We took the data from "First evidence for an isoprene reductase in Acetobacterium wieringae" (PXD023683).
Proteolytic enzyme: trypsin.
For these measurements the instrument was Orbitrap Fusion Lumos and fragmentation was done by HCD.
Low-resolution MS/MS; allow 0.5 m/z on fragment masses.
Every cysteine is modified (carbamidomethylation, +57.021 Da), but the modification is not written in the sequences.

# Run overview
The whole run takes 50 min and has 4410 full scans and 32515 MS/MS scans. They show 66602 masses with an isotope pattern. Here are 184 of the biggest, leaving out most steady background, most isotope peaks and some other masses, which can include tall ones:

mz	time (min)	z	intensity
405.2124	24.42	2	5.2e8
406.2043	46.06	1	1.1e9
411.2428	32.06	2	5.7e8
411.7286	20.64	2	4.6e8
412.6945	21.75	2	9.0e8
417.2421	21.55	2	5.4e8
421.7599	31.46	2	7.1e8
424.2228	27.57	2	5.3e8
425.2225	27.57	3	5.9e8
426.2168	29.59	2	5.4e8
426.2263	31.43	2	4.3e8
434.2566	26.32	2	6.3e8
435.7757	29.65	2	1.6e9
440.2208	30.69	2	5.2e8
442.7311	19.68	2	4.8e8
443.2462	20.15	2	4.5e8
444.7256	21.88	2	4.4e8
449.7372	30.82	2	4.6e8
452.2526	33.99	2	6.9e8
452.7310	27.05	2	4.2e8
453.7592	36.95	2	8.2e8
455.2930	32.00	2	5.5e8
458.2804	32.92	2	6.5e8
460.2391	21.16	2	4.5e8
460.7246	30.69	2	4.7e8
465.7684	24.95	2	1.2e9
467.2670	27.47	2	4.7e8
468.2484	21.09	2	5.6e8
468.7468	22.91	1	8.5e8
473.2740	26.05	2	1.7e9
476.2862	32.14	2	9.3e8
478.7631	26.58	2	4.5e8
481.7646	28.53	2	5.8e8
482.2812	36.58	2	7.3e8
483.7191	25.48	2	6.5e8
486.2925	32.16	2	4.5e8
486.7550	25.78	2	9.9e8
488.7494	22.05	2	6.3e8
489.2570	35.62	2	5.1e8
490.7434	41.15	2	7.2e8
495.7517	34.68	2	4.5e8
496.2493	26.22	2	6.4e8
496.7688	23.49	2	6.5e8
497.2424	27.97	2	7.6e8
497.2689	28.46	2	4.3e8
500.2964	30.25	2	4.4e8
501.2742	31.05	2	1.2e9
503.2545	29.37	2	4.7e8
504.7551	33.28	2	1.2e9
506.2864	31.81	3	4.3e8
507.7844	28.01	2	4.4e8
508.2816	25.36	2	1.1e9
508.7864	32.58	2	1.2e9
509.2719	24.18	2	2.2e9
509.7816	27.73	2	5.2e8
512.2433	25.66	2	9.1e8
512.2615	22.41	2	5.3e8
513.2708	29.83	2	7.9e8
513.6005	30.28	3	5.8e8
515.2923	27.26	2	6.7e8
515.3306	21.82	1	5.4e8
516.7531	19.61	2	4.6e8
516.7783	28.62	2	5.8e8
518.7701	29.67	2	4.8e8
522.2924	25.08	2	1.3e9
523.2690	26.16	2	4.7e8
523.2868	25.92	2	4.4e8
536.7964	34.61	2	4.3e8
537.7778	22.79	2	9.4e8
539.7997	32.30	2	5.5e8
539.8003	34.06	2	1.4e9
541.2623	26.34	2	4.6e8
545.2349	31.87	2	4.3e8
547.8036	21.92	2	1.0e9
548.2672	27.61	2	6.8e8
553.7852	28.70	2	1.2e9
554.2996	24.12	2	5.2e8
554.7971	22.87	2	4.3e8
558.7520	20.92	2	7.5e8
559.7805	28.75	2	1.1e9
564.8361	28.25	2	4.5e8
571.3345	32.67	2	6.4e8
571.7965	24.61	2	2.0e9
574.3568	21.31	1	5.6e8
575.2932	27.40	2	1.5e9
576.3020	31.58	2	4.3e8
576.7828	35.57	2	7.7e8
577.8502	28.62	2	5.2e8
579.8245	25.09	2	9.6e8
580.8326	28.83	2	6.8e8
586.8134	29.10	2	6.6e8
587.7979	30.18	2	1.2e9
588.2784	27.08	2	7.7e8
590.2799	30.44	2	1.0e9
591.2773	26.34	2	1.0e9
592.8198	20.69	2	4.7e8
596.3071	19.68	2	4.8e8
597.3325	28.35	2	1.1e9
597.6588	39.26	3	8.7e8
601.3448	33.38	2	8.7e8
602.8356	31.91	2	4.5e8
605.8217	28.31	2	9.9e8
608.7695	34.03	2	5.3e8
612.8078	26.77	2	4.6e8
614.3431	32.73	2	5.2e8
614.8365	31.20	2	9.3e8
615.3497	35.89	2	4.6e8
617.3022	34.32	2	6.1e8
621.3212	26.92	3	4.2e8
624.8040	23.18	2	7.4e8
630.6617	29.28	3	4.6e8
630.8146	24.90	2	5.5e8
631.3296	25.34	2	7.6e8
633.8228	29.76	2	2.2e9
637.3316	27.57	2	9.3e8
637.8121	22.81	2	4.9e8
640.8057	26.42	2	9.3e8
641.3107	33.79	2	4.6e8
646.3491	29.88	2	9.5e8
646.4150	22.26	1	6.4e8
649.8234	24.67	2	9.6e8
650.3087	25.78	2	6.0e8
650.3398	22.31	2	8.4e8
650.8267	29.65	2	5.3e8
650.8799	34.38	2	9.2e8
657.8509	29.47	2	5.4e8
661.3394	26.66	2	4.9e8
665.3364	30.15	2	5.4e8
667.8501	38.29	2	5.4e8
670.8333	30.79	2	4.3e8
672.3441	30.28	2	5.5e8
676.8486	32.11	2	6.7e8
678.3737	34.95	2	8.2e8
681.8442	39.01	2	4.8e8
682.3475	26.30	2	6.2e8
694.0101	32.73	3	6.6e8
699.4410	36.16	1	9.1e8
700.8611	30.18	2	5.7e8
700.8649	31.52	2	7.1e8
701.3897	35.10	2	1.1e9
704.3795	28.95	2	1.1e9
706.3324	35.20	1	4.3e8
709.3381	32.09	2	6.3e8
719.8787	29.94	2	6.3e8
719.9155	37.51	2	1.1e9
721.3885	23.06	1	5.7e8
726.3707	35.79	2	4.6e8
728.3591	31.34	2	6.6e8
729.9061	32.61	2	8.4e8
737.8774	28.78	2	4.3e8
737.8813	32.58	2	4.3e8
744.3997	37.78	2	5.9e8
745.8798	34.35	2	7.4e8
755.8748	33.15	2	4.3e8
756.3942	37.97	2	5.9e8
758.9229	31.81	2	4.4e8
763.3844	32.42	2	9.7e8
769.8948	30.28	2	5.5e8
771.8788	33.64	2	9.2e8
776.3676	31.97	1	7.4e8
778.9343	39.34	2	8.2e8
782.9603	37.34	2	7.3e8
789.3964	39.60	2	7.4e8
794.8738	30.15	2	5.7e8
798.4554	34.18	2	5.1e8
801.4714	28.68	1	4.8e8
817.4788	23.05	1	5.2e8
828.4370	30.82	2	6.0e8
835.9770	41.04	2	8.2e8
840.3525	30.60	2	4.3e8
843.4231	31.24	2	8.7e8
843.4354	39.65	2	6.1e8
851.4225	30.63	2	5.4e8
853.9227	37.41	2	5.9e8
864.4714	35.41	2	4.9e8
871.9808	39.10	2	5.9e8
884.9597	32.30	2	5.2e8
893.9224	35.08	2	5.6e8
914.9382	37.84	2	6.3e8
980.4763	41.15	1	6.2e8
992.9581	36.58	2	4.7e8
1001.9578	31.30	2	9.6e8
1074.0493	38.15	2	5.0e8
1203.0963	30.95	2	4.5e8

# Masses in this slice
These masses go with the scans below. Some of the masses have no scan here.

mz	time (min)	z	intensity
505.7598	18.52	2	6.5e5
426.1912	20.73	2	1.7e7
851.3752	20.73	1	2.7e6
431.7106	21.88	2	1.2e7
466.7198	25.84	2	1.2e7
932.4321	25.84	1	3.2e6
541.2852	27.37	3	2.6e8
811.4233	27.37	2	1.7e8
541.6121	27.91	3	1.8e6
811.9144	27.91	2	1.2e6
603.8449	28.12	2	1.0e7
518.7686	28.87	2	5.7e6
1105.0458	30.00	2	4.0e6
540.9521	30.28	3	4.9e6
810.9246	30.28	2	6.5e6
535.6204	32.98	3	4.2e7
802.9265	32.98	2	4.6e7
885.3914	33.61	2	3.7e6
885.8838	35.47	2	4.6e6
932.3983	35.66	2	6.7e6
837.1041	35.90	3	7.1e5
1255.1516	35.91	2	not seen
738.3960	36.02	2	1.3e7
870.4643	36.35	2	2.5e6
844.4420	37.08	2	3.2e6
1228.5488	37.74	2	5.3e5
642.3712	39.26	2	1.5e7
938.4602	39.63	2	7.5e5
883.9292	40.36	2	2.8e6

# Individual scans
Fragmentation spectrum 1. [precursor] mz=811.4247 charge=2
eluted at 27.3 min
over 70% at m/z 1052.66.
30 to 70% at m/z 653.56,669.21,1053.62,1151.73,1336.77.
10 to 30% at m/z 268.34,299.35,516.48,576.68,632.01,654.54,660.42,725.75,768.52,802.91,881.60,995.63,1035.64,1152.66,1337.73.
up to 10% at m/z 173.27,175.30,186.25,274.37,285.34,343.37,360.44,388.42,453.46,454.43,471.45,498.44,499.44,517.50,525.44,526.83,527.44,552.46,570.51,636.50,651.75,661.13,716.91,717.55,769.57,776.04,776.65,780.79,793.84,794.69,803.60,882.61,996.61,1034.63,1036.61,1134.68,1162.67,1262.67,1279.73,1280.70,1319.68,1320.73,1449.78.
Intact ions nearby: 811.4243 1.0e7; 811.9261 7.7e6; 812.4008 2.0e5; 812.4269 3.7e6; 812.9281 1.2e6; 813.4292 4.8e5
Marked peaks:
y1: 175.30
y2: 274.37
y3: 388.42
y4: 516.48
y5: 653.56
y6: 768.52
y7: 881.60
y8: 995.63
y9: 1052.66
y9++: 526.83
y10: 1151.73
y10++: 576.68
y11: 1279.73
y12: 1336.77
y12++: 669.21
y13: 1449.78
y13++: 725.75
y14++: 776.04
b2: 173.27
b4: 343.37
b5: 471.45
b6: 570.51
y4-NH3: 499.44
y5-NH3: 636.50
y9-H2O: 1034.63
y9-NH3: 1035.64
y10-NH3: 1134.68
y11-NH3: 1262.67
y12-NH3: 1319.68
b3-H2O: 268.34
b5-H2O: 453.46
b6-H2O: 552.46
y4 isotope: 517.50
y5 isotope: 654.54
y6 isotope: 769.57
y7 isotope: 882.61
y8 isotope: 996.61
y9-NH3 isotope: 1036.61
y9 isotope: 1053.62
y10 isotope: 1152.66
y11 isotope: 1280.70
y12-NH3 isotope: 1320.73
y12 isotope: 1337.73
Peptide: ATIGQVGNLDHQNVR, 99%

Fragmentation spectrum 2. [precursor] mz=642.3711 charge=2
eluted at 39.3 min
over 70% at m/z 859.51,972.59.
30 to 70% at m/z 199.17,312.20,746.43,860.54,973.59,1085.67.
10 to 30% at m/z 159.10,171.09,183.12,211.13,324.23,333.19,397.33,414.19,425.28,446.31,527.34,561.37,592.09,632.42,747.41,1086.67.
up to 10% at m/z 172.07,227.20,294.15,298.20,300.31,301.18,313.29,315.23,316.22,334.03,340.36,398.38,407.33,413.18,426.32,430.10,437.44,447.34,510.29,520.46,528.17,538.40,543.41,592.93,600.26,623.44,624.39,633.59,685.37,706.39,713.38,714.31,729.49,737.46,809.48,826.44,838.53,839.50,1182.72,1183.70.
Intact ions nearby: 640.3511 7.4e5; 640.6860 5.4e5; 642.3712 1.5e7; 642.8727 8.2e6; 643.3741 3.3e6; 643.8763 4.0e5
Marked peaks:
y2: 333.19
y3: 446.31
y4: 561.37
y5: 632.42
y6: 746.43
y7: 859.51
y8: 972.59
y9: 1085.67
y10: 1182.72
y10++: 592.09
b2: 199.17
b3: 312.20
b4: 425.28
b5: 538.40
b8: 838.53
y2-H2O: 315.23
y2-NH3: 316.22
b3-H2O: 294.15
b4-H2O: 407.33
b5-H2O: 520.46
b7-NH3: 706.39
a2: 171.09
a4: 397.33
imm(W): 159.10
b4 isotope: 426.32
y3 isotope: 447.34
y6 isotope: 747.41
b8 isotope: 839.50
y7 isotope: 860.54
y8 isotope: 973.59
y9 isotope: 1086.67
y10 isotope: 1183.70
Peptide: TPIILNADLWK, 99%

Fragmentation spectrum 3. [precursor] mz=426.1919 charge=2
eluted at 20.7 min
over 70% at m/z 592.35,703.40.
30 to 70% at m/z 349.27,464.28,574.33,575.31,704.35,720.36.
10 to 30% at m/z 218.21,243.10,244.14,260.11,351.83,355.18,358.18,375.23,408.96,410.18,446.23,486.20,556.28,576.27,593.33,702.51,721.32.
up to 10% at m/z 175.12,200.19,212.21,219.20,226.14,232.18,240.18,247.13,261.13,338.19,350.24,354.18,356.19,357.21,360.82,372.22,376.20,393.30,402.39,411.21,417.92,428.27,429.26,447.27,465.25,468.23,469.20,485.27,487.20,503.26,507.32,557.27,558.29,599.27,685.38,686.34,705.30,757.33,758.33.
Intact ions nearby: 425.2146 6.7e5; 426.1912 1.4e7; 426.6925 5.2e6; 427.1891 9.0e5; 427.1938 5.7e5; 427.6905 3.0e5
Marked peaks:
y2: 218.21
y3: 349.27
y4: 464.28
y5: 592.35
y6: 720.36
b2: 260.11
b4: 503.26
y2-H2O: 200.19
y4-H2O: 446.23
y5-NH3: 575.31
y6-NH3: 703.40
y6-H2O++: 351.83
b2-NH3: 243.10
b4-H2O: 485.27
b4-NH3: 486.20
a2: 232.18
y3 isotope: 350.24
y4 isotope: 465.25
b4-NH3 isotope: 487.20
y5-NH3 isotope: 576.27
y5 isotope: 593.33
y6-NH3 isotope: 704.35
y6 isotope: 721.32
Peptide: MQQDMAK, 95%

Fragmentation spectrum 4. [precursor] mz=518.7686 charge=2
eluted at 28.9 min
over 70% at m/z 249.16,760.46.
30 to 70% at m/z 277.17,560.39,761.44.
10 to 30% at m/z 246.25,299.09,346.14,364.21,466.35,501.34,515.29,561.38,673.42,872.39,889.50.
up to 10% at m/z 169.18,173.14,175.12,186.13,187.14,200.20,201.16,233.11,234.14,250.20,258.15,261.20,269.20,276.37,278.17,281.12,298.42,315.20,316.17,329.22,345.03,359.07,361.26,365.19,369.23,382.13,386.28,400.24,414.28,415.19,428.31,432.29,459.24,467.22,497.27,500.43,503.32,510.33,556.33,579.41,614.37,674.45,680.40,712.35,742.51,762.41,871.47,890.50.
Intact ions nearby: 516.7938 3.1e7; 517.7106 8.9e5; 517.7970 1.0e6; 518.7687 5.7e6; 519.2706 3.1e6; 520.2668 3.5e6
Marked peaks:
y2: 246.25
y3: 361.26
y4: 432.29
y5: 503.32
y6: 560.39
y7: 673.42
y8: 760.46
y9: 889.50
b2: 277.17
b3: 364.21
b9: 890.50
y4-H2O: 414.28
y4-NH3: 415.19
y8-H2O: 742.51
y9-H2O: 871.47
b3-H2O: 346.14
b4-H2O: 459.24
a2: 249.16
b9-H2O or y9-NH3: 872.39
b3 isotope: 365.19
y6 isotope: 561.38
y7 isotope: 674.45
y8 isotope: 761.44
Peptide: FESLGAADVK, 99%

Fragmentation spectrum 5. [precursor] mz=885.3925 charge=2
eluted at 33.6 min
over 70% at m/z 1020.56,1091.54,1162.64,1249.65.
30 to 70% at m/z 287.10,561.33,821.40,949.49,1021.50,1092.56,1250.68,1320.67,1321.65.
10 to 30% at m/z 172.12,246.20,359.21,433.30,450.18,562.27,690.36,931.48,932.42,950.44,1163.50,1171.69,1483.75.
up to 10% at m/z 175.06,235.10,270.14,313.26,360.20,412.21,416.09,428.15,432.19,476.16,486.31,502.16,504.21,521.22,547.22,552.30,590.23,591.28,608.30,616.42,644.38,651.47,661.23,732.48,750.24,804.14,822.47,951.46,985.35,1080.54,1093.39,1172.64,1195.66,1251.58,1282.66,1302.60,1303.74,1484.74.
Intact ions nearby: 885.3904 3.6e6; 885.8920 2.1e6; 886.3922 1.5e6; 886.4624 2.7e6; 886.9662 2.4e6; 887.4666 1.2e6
Marked peaks:
y1: 175.06
y2: 246.20
y3: 359.21
y5: 561.33
y6: 690.36
y8: 949.49
y9: 1020.56
y10: 1091.54
y11: 1162.64
y12: 1249.65
y13: 1320.67
y14: 1483.75
b2: 172.12
b3: 287.10
b4: 450.18
b5: 521.22
b6: 608.30
b8: 750.24
b11: 1080.54
y12-H2O++: 616.42
y13-H2O: 1302.60
y13-NH3: 1303.74
b3-NH3: 270.14
b4-H2O: 432.19
b4-NH3: 433.30
b5-NH3: 504.21
b6-H2O: 590.23
b7-H2O: 661.23
b8-H2O: 732.48
y7 or b9: 821.40
b10-H2O or y8-H2O: 931.48
y3 isotope: 360.20
y5 isotope: 562.27
y8 isotope: 950.44
y9 isotope: 1021.50
y10 isotope: 1092.56
y11 isotope: 1163.50
y12 isotope: 1250.68
y13 isotope: 1321.65
y14 isotope: 1484.74
Peptide: NGDYASAAAQMESDIAR, 99%

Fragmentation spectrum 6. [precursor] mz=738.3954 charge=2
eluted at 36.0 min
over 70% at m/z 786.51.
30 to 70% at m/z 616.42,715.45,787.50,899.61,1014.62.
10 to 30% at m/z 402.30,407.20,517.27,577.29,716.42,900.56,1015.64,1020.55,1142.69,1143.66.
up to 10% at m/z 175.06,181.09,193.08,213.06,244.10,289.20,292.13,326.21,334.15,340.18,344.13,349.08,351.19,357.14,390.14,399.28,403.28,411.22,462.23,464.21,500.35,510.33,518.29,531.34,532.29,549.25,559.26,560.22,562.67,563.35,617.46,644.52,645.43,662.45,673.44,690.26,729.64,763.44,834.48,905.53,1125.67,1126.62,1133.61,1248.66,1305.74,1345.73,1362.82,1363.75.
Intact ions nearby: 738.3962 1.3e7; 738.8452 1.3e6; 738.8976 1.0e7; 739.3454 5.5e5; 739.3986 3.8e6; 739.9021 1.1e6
Marked peaks:
y1: 175.06
y2: 289.20
y3: 402.30
y4: 517.27
y5: 616.42
y6: 715.45
y7: 786.51
y8: 899.61
y9: 1014.62
y10: 1142.69
y11: 1305.74
y12: 1362.82
b3: 334.15
b4: 462.23
b5: 577.29
b6: 690.26
y4-NH3: 500.35
y10-NH3: 1125.67
y12-NH3: 1345.73
b5-H2O: 559.26
a5: 549.25
a6: 662.45
p-H2O++: 729.64
y3 isotope: 403.28
y4 isotope: 518.29
y5 isotope: 617.46
y6 isotope: 716.42
y7 isotope: 787.50
y8 isotope: 900.56
y9 isotope: 1015.64
y10-NH3 isotope: 1126.62
y10 isotope: 1143.66
y12 isotope: 1363.75
Peptide: LGYQDIAVVDLNR, 99%

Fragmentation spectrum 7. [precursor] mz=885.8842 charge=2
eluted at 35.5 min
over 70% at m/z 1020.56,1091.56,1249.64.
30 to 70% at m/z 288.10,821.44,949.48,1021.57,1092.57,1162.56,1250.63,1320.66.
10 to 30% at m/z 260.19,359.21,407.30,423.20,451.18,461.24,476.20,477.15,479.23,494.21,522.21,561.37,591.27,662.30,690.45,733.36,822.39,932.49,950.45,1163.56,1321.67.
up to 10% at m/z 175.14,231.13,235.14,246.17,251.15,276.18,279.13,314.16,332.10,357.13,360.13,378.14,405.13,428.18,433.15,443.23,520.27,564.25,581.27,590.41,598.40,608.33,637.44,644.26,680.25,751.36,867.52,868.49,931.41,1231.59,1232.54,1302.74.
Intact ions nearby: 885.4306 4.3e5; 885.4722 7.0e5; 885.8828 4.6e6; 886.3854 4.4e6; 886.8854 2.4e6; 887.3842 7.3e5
Compared with scan 5, this peptide measures about 0.98 Da heavier. Shared peaks include scan 5's y5, y6, y8, y9, y10, y11, y12 and y13.
Marked peaks:
y1: 175.14
y2: 246.17
y3: 359.21
y5: 561.37
y6: 690.45
y7: 821.44
y8: 949.48
y9: 1020.56
y10: 1091.56
y11: 1162.56
y12: 1249.64
y13: 1320.66
b3: 288.10
b4: 451.18
b5: 522.21
b7: 680.25
b8: 751.36
b9: 822.39
b10: 950.45
y8-H2O: 931.41
y12-H2O: 1231.59
y12-NH3: 1232.54
y13-H2O: 1302.74
b4-H2O: 433.15
b6-H2O: 591.27
b7-H2O: 662.30
b8-H2O: 733.36
a3: 260.19
a4: 423.20
a5: 494.21
a6: 581.27
y8-NH3 or b10-H2O: 932.49
y3 isotope: 360.13
y9 isotope: 1021.57
y10 isotope: 1092.57
y11 isotope: 1163.56
y12 isotope: 1250.63
y13 isotope: 1321.67
Peptide: N[+0.9840]GDYASAAAQMESDIAR, 99%

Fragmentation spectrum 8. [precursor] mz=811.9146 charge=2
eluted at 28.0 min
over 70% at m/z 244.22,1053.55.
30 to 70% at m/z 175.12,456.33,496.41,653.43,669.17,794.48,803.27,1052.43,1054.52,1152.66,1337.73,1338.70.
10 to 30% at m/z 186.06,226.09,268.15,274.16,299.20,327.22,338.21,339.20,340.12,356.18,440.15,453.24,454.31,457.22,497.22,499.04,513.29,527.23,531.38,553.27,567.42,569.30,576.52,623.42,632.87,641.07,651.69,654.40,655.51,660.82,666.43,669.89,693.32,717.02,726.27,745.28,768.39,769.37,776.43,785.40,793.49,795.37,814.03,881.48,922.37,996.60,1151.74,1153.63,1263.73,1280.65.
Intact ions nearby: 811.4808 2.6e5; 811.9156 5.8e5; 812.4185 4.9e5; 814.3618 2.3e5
Against scan 1, the neutral mass is about 0.98 Da heavier. Recurring here: scan 1's y1, y2, y5, y6, y7, y9++, y12++ and y14++.
Marked peaks:
y1: 175.12
y2: 274.16
y5: 653.43
y6: 768.39
y7: 881.48
y8: 996.60
y8++: 499.04
y9: 1053.55
y9++: 527.23
y10: 1152.66
y11: 1280.65
y11++: 641.07
y12: 1337.73
y12++: 669.17
y14++: 776.43
b3-H2O: 268.15
b5-H2O: 453.24
b5-NH3: 454.31
b6-NH3: 553.27
p-H2O++: 803.27
y5 isotope: 654.40
y9 isotope: 1054.52
y10 isotope: 1153.63
y12 isotope: 1338.70
Peptide: ATIGQVGN[+0.9840]LDHQNVR, 95%

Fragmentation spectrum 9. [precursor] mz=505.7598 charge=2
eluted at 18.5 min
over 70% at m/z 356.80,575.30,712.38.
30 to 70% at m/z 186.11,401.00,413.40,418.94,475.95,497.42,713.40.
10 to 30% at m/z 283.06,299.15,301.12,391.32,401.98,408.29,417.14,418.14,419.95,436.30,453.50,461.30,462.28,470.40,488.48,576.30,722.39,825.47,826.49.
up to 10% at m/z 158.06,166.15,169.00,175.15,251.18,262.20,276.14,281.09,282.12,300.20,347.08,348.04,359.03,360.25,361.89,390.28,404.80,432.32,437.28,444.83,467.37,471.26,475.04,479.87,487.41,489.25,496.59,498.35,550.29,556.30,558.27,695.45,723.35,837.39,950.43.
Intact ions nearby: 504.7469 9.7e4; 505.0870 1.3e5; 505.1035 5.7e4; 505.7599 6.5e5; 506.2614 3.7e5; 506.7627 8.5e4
Marked peaks:
y1: 175.15
y2: 262.20
y3: 390.28
y4: 461.30
y5: 575.30
y6: 712.38
y6++: 356.80
y7: 825.47
y7++: 413.40
y8++: 470.40
b2: 186.11
b3: 299.15
b4: 436.30
b5: 550.29
b8++: 418.94
y5-NH3: 558.27
y6-NH3: 695.45
b2-NH3: 169.00
a4: 408.29
b4 isotope: 437.28
y5 isotope: 576.30
y6 isotope: 713.40
y7 isotope: 826.49
Peptide: ANIHNAQSR, 99%

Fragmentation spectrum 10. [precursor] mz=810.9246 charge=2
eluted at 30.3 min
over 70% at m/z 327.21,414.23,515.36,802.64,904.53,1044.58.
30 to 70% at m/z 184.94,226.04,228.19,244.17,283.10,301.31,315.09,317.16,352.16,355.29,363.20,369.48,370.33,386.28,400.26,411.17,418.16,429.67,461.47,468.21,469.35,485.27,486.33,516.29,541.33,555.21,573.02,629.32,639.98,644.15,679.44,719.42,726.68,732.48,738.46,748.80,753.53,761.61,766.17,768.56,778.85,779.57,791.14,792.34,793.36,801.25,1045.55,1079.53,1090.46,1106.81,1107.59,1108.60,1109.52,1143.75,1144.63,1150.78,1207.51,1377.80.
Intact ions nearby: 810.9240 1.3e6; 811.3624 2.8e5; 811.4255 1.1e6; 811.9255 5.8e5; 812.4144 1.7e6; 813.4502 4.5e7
Marked peaks:
y3: 317.16
y5: 515.36
y7: 719.42
y10: 904.53
y12: 1108.60
y13: 1207.51
y15: 1377.80
y16++: 753.53
b2: 244.17
b3: 301.31
b4: 414.23
y2-H2O: 228.19
y5 isotope: 516.29
y12 isotope: 1109.52
Peptide: DKGIVGM[+15.9949]GGAGFPTAVK, 99%

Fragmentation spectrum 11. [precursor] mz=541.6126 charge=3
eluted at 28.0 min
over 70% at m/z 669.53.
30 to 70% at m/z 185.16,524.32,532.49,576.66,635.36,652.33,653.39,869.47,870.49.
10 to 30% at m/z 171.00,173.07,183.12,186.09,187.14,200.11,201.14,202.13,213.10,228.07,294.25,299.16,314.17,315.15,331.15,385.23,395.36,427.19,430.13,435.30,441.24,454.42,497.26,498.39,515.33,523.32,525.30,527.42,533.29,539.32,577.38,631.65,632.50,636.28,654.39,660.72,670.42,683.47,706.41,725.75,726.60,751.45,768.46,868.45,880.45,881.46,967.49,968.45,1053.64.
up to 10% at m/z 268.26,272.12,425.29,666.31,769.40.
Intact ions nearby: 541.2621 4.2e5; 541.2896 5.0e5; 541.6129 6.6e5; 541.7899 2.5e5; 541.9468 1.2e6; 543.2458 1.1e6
Same neutral mass as scan 8, at another charge and at about the same time. Recurring here: that scan's y6, y7, y9, y9++ and y12++.
Marked peaks:
y6: 768.46
y7: 881.46
y7++: 441.24
y9: 1053.64
y9++: 527.42
y10++: 576.66
y12++: 669.53
b2: 173.07
b7++: 314.17
y5-H2O: 635.36
b3-H2O: 268.26
Peptide: ATIGQVGN[+0.9840]LDHQNVR, 90%

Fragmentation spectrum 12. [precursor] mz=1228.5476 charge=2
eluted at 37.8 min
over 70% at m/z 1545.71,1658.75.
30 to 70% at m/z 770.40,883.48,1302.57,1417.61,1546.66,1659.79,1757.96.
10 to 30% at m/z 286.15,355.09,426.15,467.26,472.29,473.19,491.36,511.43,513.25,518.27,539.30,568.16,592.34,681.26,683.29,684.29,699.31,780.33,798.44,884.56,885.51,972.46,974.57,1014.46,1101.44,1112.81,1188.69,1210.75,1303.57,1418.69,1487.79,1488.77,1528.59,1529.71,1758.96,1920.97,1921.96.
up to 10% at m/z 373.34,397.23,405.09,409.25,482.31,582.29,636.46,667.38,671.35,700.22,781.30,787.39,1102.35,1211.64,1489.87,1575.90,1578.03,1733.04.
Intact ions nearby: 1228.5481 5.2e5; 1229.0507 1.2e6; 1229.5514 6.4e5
Marked peaks:
y3: 467.26
y4: 582.29
y5: 683.29
y6: 770.40
y7: 883.48
y8: 1014.46
y9: 1101.44
y10: 1188.69
y11: 1302.57
y12: 1417.61
y13: 1545.71
y14: 1658.75
y15: 1757.96
y16: 1920.97
b3: 286.15
b4: 373.34
b6: 699.31
b7: 798.44
b5-H2O: 518.27
b6-H2O: 681.26
b7-H2O: 780.33
a6: 671.35
b6 isotope: 700.22
b7-H2O isotope: 781.30
y7 isotope: 884.56
y9 isotope: 1102.35
y11 isotope: 1303.57
y12 isotope: 1418.69
y13 isotope: 1546.66
y14 isotope: 1659.79
y15 isotope: 1758.96
y16 isotope: 1921.96
Peptide: DGLSYYVIQDNSSMLSTDYER, 99%

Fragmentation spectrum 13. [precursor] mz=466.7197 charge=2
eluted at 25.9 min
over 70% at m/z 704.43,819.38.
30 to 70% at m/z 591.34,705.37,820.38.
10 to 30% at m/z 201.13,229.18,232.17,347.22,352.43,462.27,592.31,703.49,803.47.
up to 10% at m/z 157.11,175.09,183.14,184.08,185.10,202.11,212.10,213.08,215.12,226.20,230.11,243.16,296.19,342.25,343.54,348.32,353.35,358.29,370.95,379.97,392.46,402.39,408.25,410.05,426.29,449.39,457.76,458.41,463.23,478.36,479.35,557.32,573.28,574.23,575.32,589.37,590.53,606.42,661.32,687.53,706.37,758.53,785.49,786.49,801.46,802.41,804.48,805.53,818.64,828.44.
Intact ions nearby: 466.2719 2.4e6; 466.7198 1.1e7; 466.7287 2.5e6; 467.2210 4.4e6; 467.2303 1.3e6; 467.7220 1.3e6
Marked peaks:
y1: 175.09
y2: 232.17
y3: 347.22
y4: 462.27
y5: 591.34
y6: 704.43
y7: 819.38
b2: 229.18
b3: 342.25
y2-NH3: 215.12
y5-H2O: 573.28
y7-H2O: 801.46
a2: 201.13
y4 isotope: 463.23
y5 isotope: 592.31
y6 isotope: 705.37
y7 isotope: 820.38
Peptide: IDIEDDGR, 99%

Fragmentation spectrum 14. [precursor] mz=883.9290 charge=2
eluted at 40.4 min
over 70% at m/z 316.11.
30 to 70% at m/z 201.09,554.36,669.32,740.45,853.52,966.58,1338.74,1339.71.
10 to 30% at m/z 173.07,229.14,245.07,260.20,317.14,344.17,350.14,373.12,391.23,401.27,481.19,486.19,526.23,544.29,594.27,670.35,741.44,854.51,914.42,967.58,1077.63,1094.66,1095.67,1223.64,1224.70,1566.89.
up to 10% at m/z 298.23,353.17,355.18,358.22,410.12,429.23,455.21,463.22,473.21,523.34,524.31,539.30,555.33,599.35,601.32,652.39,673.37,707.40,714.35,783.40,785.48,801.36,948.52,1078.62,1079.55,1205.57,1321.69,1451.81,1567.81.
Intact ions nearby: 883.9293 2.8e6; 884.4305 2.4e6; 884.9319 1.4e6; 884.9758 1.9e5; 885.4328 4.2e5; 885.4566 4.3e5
Marked peaks:
y2: 260.20
y3: 391.23
y4: 554.36
y5: 669.32
y6: 740.45
y7: 853.52
y8: 966.58
y9: 1094.66
y10: 1223.64
y11: 1338.74
y12: 1451.81
y13: 1566.89
b2: 201.09
b3: 316.11
b4: 429.23
b5: 544.29
b6: 673.37
b7: 801.36
b8: 914.42
y5-NH3: 652.39
y8-H2O: 948.52
y9-NH3: 1077.63
y10-H2O: 1205.57
y11-NH3: 1321.69
b3-H2O: 298.23
b5-H2O: 526.23
b7-H2O: 783.40
a2: 173.07
a4: 401.27
y4 isotope: 555.33
y5 isotope: 670.35
y6 isotope: 741.44
y7 isotope: 854.51
y8 isotope: 967.58
y9-NH3 isotope: 1078.62
y9 isotope: 1095.67
y10 isotope: 1224.70
y11 isotope: 1339.71
y13 isotope: 1567.81
Peptide: AEDLDEQLLADYMIK, 99%

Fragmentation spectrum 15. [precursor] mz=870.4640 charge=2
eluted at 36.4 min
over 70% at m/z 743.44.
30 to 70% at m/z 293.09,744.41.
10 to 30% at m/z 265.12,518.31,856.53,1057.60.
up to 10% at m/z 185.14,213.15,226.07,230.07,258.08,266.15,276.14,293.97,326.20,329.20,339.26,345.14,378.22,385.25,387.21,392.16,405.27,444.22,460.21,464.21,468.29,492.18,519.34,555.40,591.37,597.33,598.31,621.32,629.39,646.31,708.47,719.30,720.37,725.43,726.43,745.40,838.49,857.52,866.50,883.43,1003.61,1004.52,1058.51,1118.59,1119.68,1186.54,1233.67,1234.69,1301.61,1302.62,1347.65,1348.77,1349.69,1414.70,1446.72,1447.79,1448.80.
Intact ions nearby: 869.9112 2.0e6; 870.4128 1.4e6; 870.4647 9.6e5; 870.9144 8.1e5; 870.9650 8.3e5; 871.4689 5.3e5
Marked peaks:
y3: 385.25
y9: 1057.60
y10: 1186.54
y11: 1301.61
y12: 1414.70
b2: 213.15
b3: 326.20
a2: 185.14
y9 isotope: 1058.51
y11 isotope: 1302.62
Peptide: IVILDEPEPYGEPLR, 90%

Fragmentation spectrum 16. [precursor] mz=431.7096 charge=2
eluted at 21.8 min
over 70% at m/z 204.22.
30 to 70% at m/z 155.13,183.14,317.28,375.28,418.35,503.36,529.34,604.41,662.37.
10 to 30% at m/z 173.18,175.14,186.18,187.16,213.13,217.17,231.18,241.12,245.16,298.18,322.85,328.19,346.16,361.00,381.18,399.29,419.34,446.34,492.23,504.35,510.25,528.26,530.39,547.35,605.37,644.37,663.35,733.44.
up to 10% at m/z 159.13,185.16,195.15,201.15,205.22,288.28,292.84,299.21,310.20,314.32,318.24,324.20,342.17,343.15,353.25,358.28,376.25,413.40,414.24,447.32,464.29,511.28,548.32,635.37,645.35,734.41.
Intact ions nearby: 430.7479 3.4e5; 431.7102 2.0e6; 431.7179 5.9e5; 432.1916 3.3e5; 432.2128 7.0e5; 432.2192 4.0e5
Marked peaks: no assignments
Peptide: unidentified

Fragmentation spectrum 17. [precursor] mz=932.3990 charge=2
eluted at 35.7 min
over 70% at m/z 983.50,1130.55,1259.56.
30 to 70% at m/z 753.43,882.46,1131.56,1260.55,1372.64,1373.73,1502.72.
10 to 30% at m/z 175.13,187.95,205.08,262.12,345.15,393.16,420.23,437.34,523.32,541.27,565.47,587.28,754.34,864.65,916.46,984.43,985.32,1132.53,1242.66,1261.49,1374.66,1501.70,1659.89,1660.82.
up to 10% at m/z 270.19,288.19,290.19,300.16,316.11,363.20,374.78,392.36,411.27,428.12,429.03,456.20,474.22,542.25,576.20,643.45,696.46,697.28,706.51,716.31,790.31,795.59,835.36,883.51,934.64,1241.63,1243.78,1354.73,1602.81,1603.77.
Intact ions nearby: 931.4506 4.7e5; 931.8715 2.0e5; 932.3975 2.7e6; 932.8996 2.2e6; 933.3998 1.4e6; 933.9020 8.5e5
Marked peaks:
y1: 175.13
y2: 290.19
y3: 437.34
y5: 696.46
y6: 753.43
y7: 882.46
y8: 983.50
y9: 1130.55
y10: 1259.56
y11: 1372.64
y12: 1501.70
y13: 1602.81
y14: 1659.89
b2: 205.08
b3: 262.12
b4: 363.20
y3-NH3: 420.23
y10-H2O: 1241.63
y11-H2O: 1354.73
b4-H2O: 345.15
b5-H2O: 474.22
b6-H2O: 587.28
b7-H2O: 716.31
y6 isotope: 754.34
y7 isotope: 883.51
y8 isotope: 984.43
y9 isotope: 1131.56
y10 isotope: 1260.55
y11 isotope: 1373.73
y13 isotope: 1603.77
Peptide: GM[+15.9949]GTELEFTEGMQFDR, 99%

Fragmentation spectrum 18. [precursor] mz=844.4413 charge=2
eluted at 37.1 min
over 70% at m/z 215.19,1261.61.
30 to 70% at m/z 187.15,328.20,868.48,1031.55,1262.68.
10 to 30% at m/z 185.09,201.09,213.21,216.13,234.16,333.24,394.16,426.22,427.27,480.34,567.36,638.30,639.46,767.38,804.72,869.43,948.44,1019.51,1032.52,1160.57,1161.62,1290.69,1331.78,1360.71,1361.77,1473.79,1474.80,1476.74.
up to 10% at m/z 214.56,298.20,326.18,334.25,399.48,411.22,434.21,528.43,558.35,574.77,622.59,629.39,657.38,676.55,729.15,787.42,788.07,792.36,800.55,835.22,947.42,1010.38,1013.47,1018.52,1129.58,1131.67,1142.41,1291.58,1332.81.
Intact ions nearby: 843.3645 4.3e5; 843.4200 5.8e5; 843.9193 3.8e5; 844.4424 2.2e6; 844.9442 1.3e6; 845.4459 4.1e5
Marked peaks:
y2: 234.16
y3: 333.24
y4: 480.34
y5: 567.36
y6: 638.30
y7: 767.38
y8: 868.48
y9: 1031.55
y10: 1160.57
y11: 1261.61
y12: 1360.71
y13: 1473.79
b2: 215.19
b3: 328.20
b4: 427.27
b5: 528.43
b6: 657.38
y9-H2O: 1013.47
a2: 187.15
a6: 629.39
y8 isotope: 869.43
y10 isotope: 1161.62
y11 isotope: 1262.68
y12 isotope: 1361.77
y13 isotope: 1474.80
Peptide: TLLVTEYTEASFVSK, 99%

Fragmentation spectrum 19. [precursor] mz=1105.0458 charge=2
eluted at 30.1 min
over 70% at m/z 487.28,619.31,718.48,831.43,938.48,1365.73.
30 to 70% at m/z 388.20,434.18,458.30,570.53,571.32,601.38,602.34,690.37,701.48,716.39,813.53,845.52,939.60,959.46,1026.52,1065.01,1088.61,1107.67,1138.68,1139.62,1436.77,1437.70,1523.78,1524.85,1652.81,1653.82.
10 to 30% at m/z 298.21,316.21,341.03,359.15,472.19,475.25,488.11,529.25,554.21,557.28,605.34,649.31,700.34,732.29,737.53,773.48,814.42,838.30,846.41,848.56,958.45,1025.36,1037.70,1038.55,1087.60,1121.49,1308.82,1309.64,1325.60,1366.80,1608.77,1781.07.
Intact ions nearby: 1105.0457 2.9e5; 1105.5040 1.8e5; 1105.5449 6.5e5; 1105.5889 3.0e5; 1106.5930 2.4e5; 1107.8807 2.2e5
Marked peaks:
y4: 434.18
y6: 649.31
y9: 938.48
y10: 1037.70
y11: 1138.68
y13: 1308.82
y14: 1365.73
y15: 1436.77
y16: 1523.78
y17: 1652.81
y18: 1781.07
b3: 316.21
b5: 557.28
b7: 773.48
b10: 958.45
y11-NH3: 1121.49
b3-H2O: 298.21
a5: 529.25
y9 isotope: 939.60
y13 isotope: 1309.64
y14 isotope: 1366.80
y15 isotope: 1437.70
y16 isotope: 1524.85
y17 isotope: 1653.82
Peptide: VESIQESAGGLTVTTSSQTGEK, 99%

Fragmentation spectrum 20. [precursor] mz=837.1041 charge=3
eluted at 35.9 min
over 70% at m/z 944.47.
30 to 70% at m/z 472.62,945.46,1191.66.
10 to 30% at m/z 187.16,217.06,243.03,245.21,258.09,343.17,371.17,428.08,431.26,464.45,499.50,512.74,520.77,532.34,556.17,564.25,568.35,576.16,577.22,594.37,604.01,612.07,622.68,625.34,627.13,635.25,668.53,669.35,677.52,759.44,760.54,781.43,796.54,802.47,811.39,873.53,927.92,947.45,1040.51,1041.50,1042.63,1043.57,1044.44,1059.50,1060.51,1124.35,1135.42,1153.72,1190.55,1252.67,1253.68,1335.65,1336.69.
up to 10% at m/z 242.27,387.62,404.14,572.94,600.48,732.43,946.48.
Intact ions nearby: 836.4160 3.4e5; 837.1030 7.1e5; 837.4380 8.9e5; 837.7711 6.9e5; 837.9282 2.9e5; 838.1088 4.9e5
Marked peaks:
y3: 404.14
y6: 732.43
y8: 944.47
y8++: 472.62
y9: 1043.57
b2: 245.21
b7: 811.39
b9: 1040.51
b9++: 520.77
b10: 1153.72
b10++: 577.22
b11: 1252.67
b11++: 627.13
b12++: 677.52
b12-H2O: 1335.65
b12-H2O++: 668.53
y8 isotope: 945.46
b9 isotope: 1041.50
y9 isotope: 1044.44
b11 isotope: 1253.68
b12-H2O isotope: 1336.69
Peptide: MLIDNSHQTLVTIVPDNTLQEK, 99%

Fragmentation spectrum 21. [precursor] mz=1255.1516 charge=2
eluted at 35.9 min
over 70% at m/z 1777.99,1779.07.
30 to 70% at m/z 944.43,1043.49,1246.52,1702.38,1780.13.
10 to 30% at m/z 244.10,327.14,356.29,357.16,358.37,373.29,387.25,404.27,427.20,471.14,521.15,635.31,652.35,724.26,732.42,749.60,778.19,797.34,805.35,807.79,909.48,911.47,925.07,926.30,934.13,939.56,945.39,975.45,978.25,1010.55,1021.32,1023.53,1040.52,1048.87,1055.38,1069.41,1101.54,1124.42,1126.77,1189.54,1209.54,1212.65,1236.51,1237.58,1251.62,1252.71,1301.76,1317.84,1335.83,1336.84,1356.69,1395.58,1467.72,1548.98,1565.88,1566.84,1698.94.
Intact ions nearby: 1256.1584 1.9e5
The same neutral mass as scan 20, at another charge and at about the same time. Shared peaks include scan 20's b9, b11, y3, y6, y8 and y9.
Marked peaks:
y3: 404.27
y6: 732.42
y8: 944.43
y9: 1043.49
y12: 1356.69
y15: 1698.94
b3: 358.37
b8: 939.56
b9: 1040.52
b11: 1252.71
b14: 1565.88
b16: 1777.99
y3-NH3: 387.25
b9-NH3: 1023.53
b12-H2O: 1335.83
b14-NH3: 1548.98
a8: 911.47
p-H2O++: 1246.52
y8 isotope: 945.39
b12-H2O isotope: 1336.84
b14 isotope: 1566.84
b16 isotope: 1779.07
Peptide: MLIDNSHQTLVTIVPDNTLQEK, 99%

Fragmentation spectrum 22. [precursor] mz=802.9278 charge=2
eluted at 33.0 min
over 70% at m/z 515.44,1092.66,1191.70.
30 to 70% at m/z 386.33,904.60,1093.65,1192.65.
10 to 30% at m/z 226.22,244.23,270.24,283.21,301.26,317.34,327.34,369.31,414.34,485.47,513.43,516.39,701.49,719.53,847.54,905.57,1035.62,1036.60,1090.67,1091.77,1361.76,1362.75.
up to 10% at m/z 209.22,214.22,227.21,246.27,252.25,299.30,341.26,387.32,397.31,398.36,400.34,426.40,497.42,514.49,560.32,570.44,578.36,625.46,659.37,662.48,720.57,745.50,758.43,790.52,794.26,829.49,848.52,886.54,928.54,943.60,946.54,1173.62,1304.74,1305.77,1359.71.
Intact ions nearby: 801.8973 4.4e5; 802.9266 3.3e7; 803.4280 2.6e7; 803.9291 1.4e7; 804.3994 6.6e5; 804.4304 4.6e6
Relative to scan 10, the neutral mass is about 15.99 Da lighter. Recurring here: that scan's b2, b3, b4, y3, y5, y7 and y10. Moved by the same mass, divided by the ion's charge: scan 10's y12 to 1092.66, y13 to 1191.70, y15 to 1361.76, y16++ to 745.50.
Marked peaks:
y2: 246.27
y3: 317.34
y5: 515.44
y6: 662.48
y7: 719.53
y8: 790.52
y9: 847.54
y10: 904.60
y11: 1035.62
y12: 1092.66
y13: 1191.70
y14: 1304.74
y15: 1361.76
y16++: 745.50
b2: 244.23
b3: 301.26
b4: 414.34
b5: 513.43
b6: 570.44
b7: 701.49
b8: 758.43
b11: 943.60
b12: 1090.67
b15: 1359.71
y3-H2O: 299.30
y4-H2O: 400.34
y5-H2O: 497.42
y9-H2O: 829.49
y13-H2O: 1173.62
b2-H2O: 226.22
b3-H2O: 283.21
b4-NH3: 397.31
a4: 386.33
a5: 485.47
p-H2O++: 794.26
b5 isotope: 514.49
y5 isotope: 516.39
y7 isotope: 720.57
y9 isotope: 848.52
y10 isotope: 905.57
y11 isotope: 1036.60
b12 isotope: 1091.77
y12 isotope: 1093.65
y13 isotope: 1192.65
y14 isotope: 1305.77
y15 isotope: 1362.75
Peptide: DKGIVGMGGAGFPTAVK, 99%

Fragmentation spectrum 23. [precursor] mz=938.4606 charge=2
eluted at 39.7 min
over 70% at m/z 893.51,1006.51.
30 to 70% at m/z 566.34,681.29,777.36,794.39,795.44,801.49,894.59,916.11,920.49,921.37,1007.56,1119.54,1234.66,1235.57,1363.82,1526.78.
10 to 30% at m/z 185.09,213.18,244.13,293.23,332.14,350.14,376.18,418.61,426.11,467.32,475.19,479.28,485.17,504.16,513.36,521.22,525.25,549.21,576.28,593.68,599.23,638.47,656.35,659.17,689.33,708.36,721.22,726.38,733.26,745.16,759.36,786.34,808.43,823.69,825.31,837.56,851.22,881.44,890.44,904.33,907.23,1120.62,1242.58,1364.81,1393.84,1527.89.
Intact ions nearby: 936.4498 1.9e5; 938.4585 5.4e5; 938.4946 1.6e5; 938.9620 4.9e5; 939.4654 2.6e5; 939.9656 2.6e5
Marked peaks:
y4: 566.34
y5: 681.29
y6: 794.39
y7: 893.51
y8: 1006.51
y9: 1119.54
y10: 1234.66
y11: 1363.82
y12: 1526.78
b3: 350.14
b4: 513.36
y4-NH3: 549.21
y6-NH3: 777.36
b3-H2O: 332.14
a4: 485.17
y6 isotope: 795.44
y7 isotope: 894.59
y8 isotope: 1007.56
y9 isotope: 1120.62
y11 isotope: 1364.81
y12 isotope: 1527.89
Peptide: YSVYEDIIVLDNNYR, 99%

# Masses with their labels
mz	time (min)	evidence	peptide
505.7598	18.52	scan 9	ANIHNAQSR
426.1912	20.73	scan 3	MQQDMAK
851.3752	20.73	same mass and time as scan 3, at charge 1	MQQDMAK
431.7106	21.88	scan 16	unlabelled
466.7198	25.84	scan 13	IDIEDDGR
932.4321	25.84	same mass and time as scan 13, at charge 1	IDIEDDGR
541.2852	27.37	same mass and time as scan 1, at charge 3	ATIGQVGNLDHQNVR
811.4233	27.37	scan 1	ATIGQVGNLDHQNVR
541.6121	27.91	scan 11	ATIGQVGN[+0.9840]LDHQNVR
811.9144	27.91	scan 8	ATIGQVGN[+0.9840]LDHQNVR
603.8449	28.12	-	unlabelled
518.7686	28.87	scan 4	FESLGAADVK
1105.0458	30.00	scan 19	VESIQESAGGLTVTTSSQTGEK
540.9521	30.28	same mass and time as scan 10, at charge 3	DKGIVGM[+15.9949]GGAGFPTAVK
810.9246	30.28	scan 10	DKGIVGM[+15.9949]GGAGFPTAVK
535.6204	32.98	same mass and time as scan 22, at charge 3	DKGIVGMGGAGFPTAVK
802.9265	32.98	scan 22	DKGIVGMGGAGFPTAVK
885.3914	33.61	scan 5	NGDYASAAAQMESDIAR
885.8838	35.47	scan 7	N[+0.9840]GDYASAAAQMESDIAR
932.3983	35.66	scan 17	GM[+15.9949]GTELEFTEGMQFDR
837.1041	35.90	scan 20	MLIDNSHQTLVTIVPDNTLQEK
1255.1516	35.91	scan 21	MLIDNSHQTLVTIVPDNTLQEK
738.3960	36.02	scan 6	LGYQDIAVVDLNR
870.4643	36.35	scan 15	IVILDEPEPYGEPLR
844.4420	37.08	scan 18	TLLVTEYTEASFVSK
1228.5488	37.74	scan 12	DGLSYYVIQDNSSMLSTDYER
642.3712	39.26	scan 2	TPIILNADLWK
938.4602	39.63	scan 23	YSVYEDIIVLDNNYR
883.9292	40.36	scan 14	AEDLDEQLLADYMIK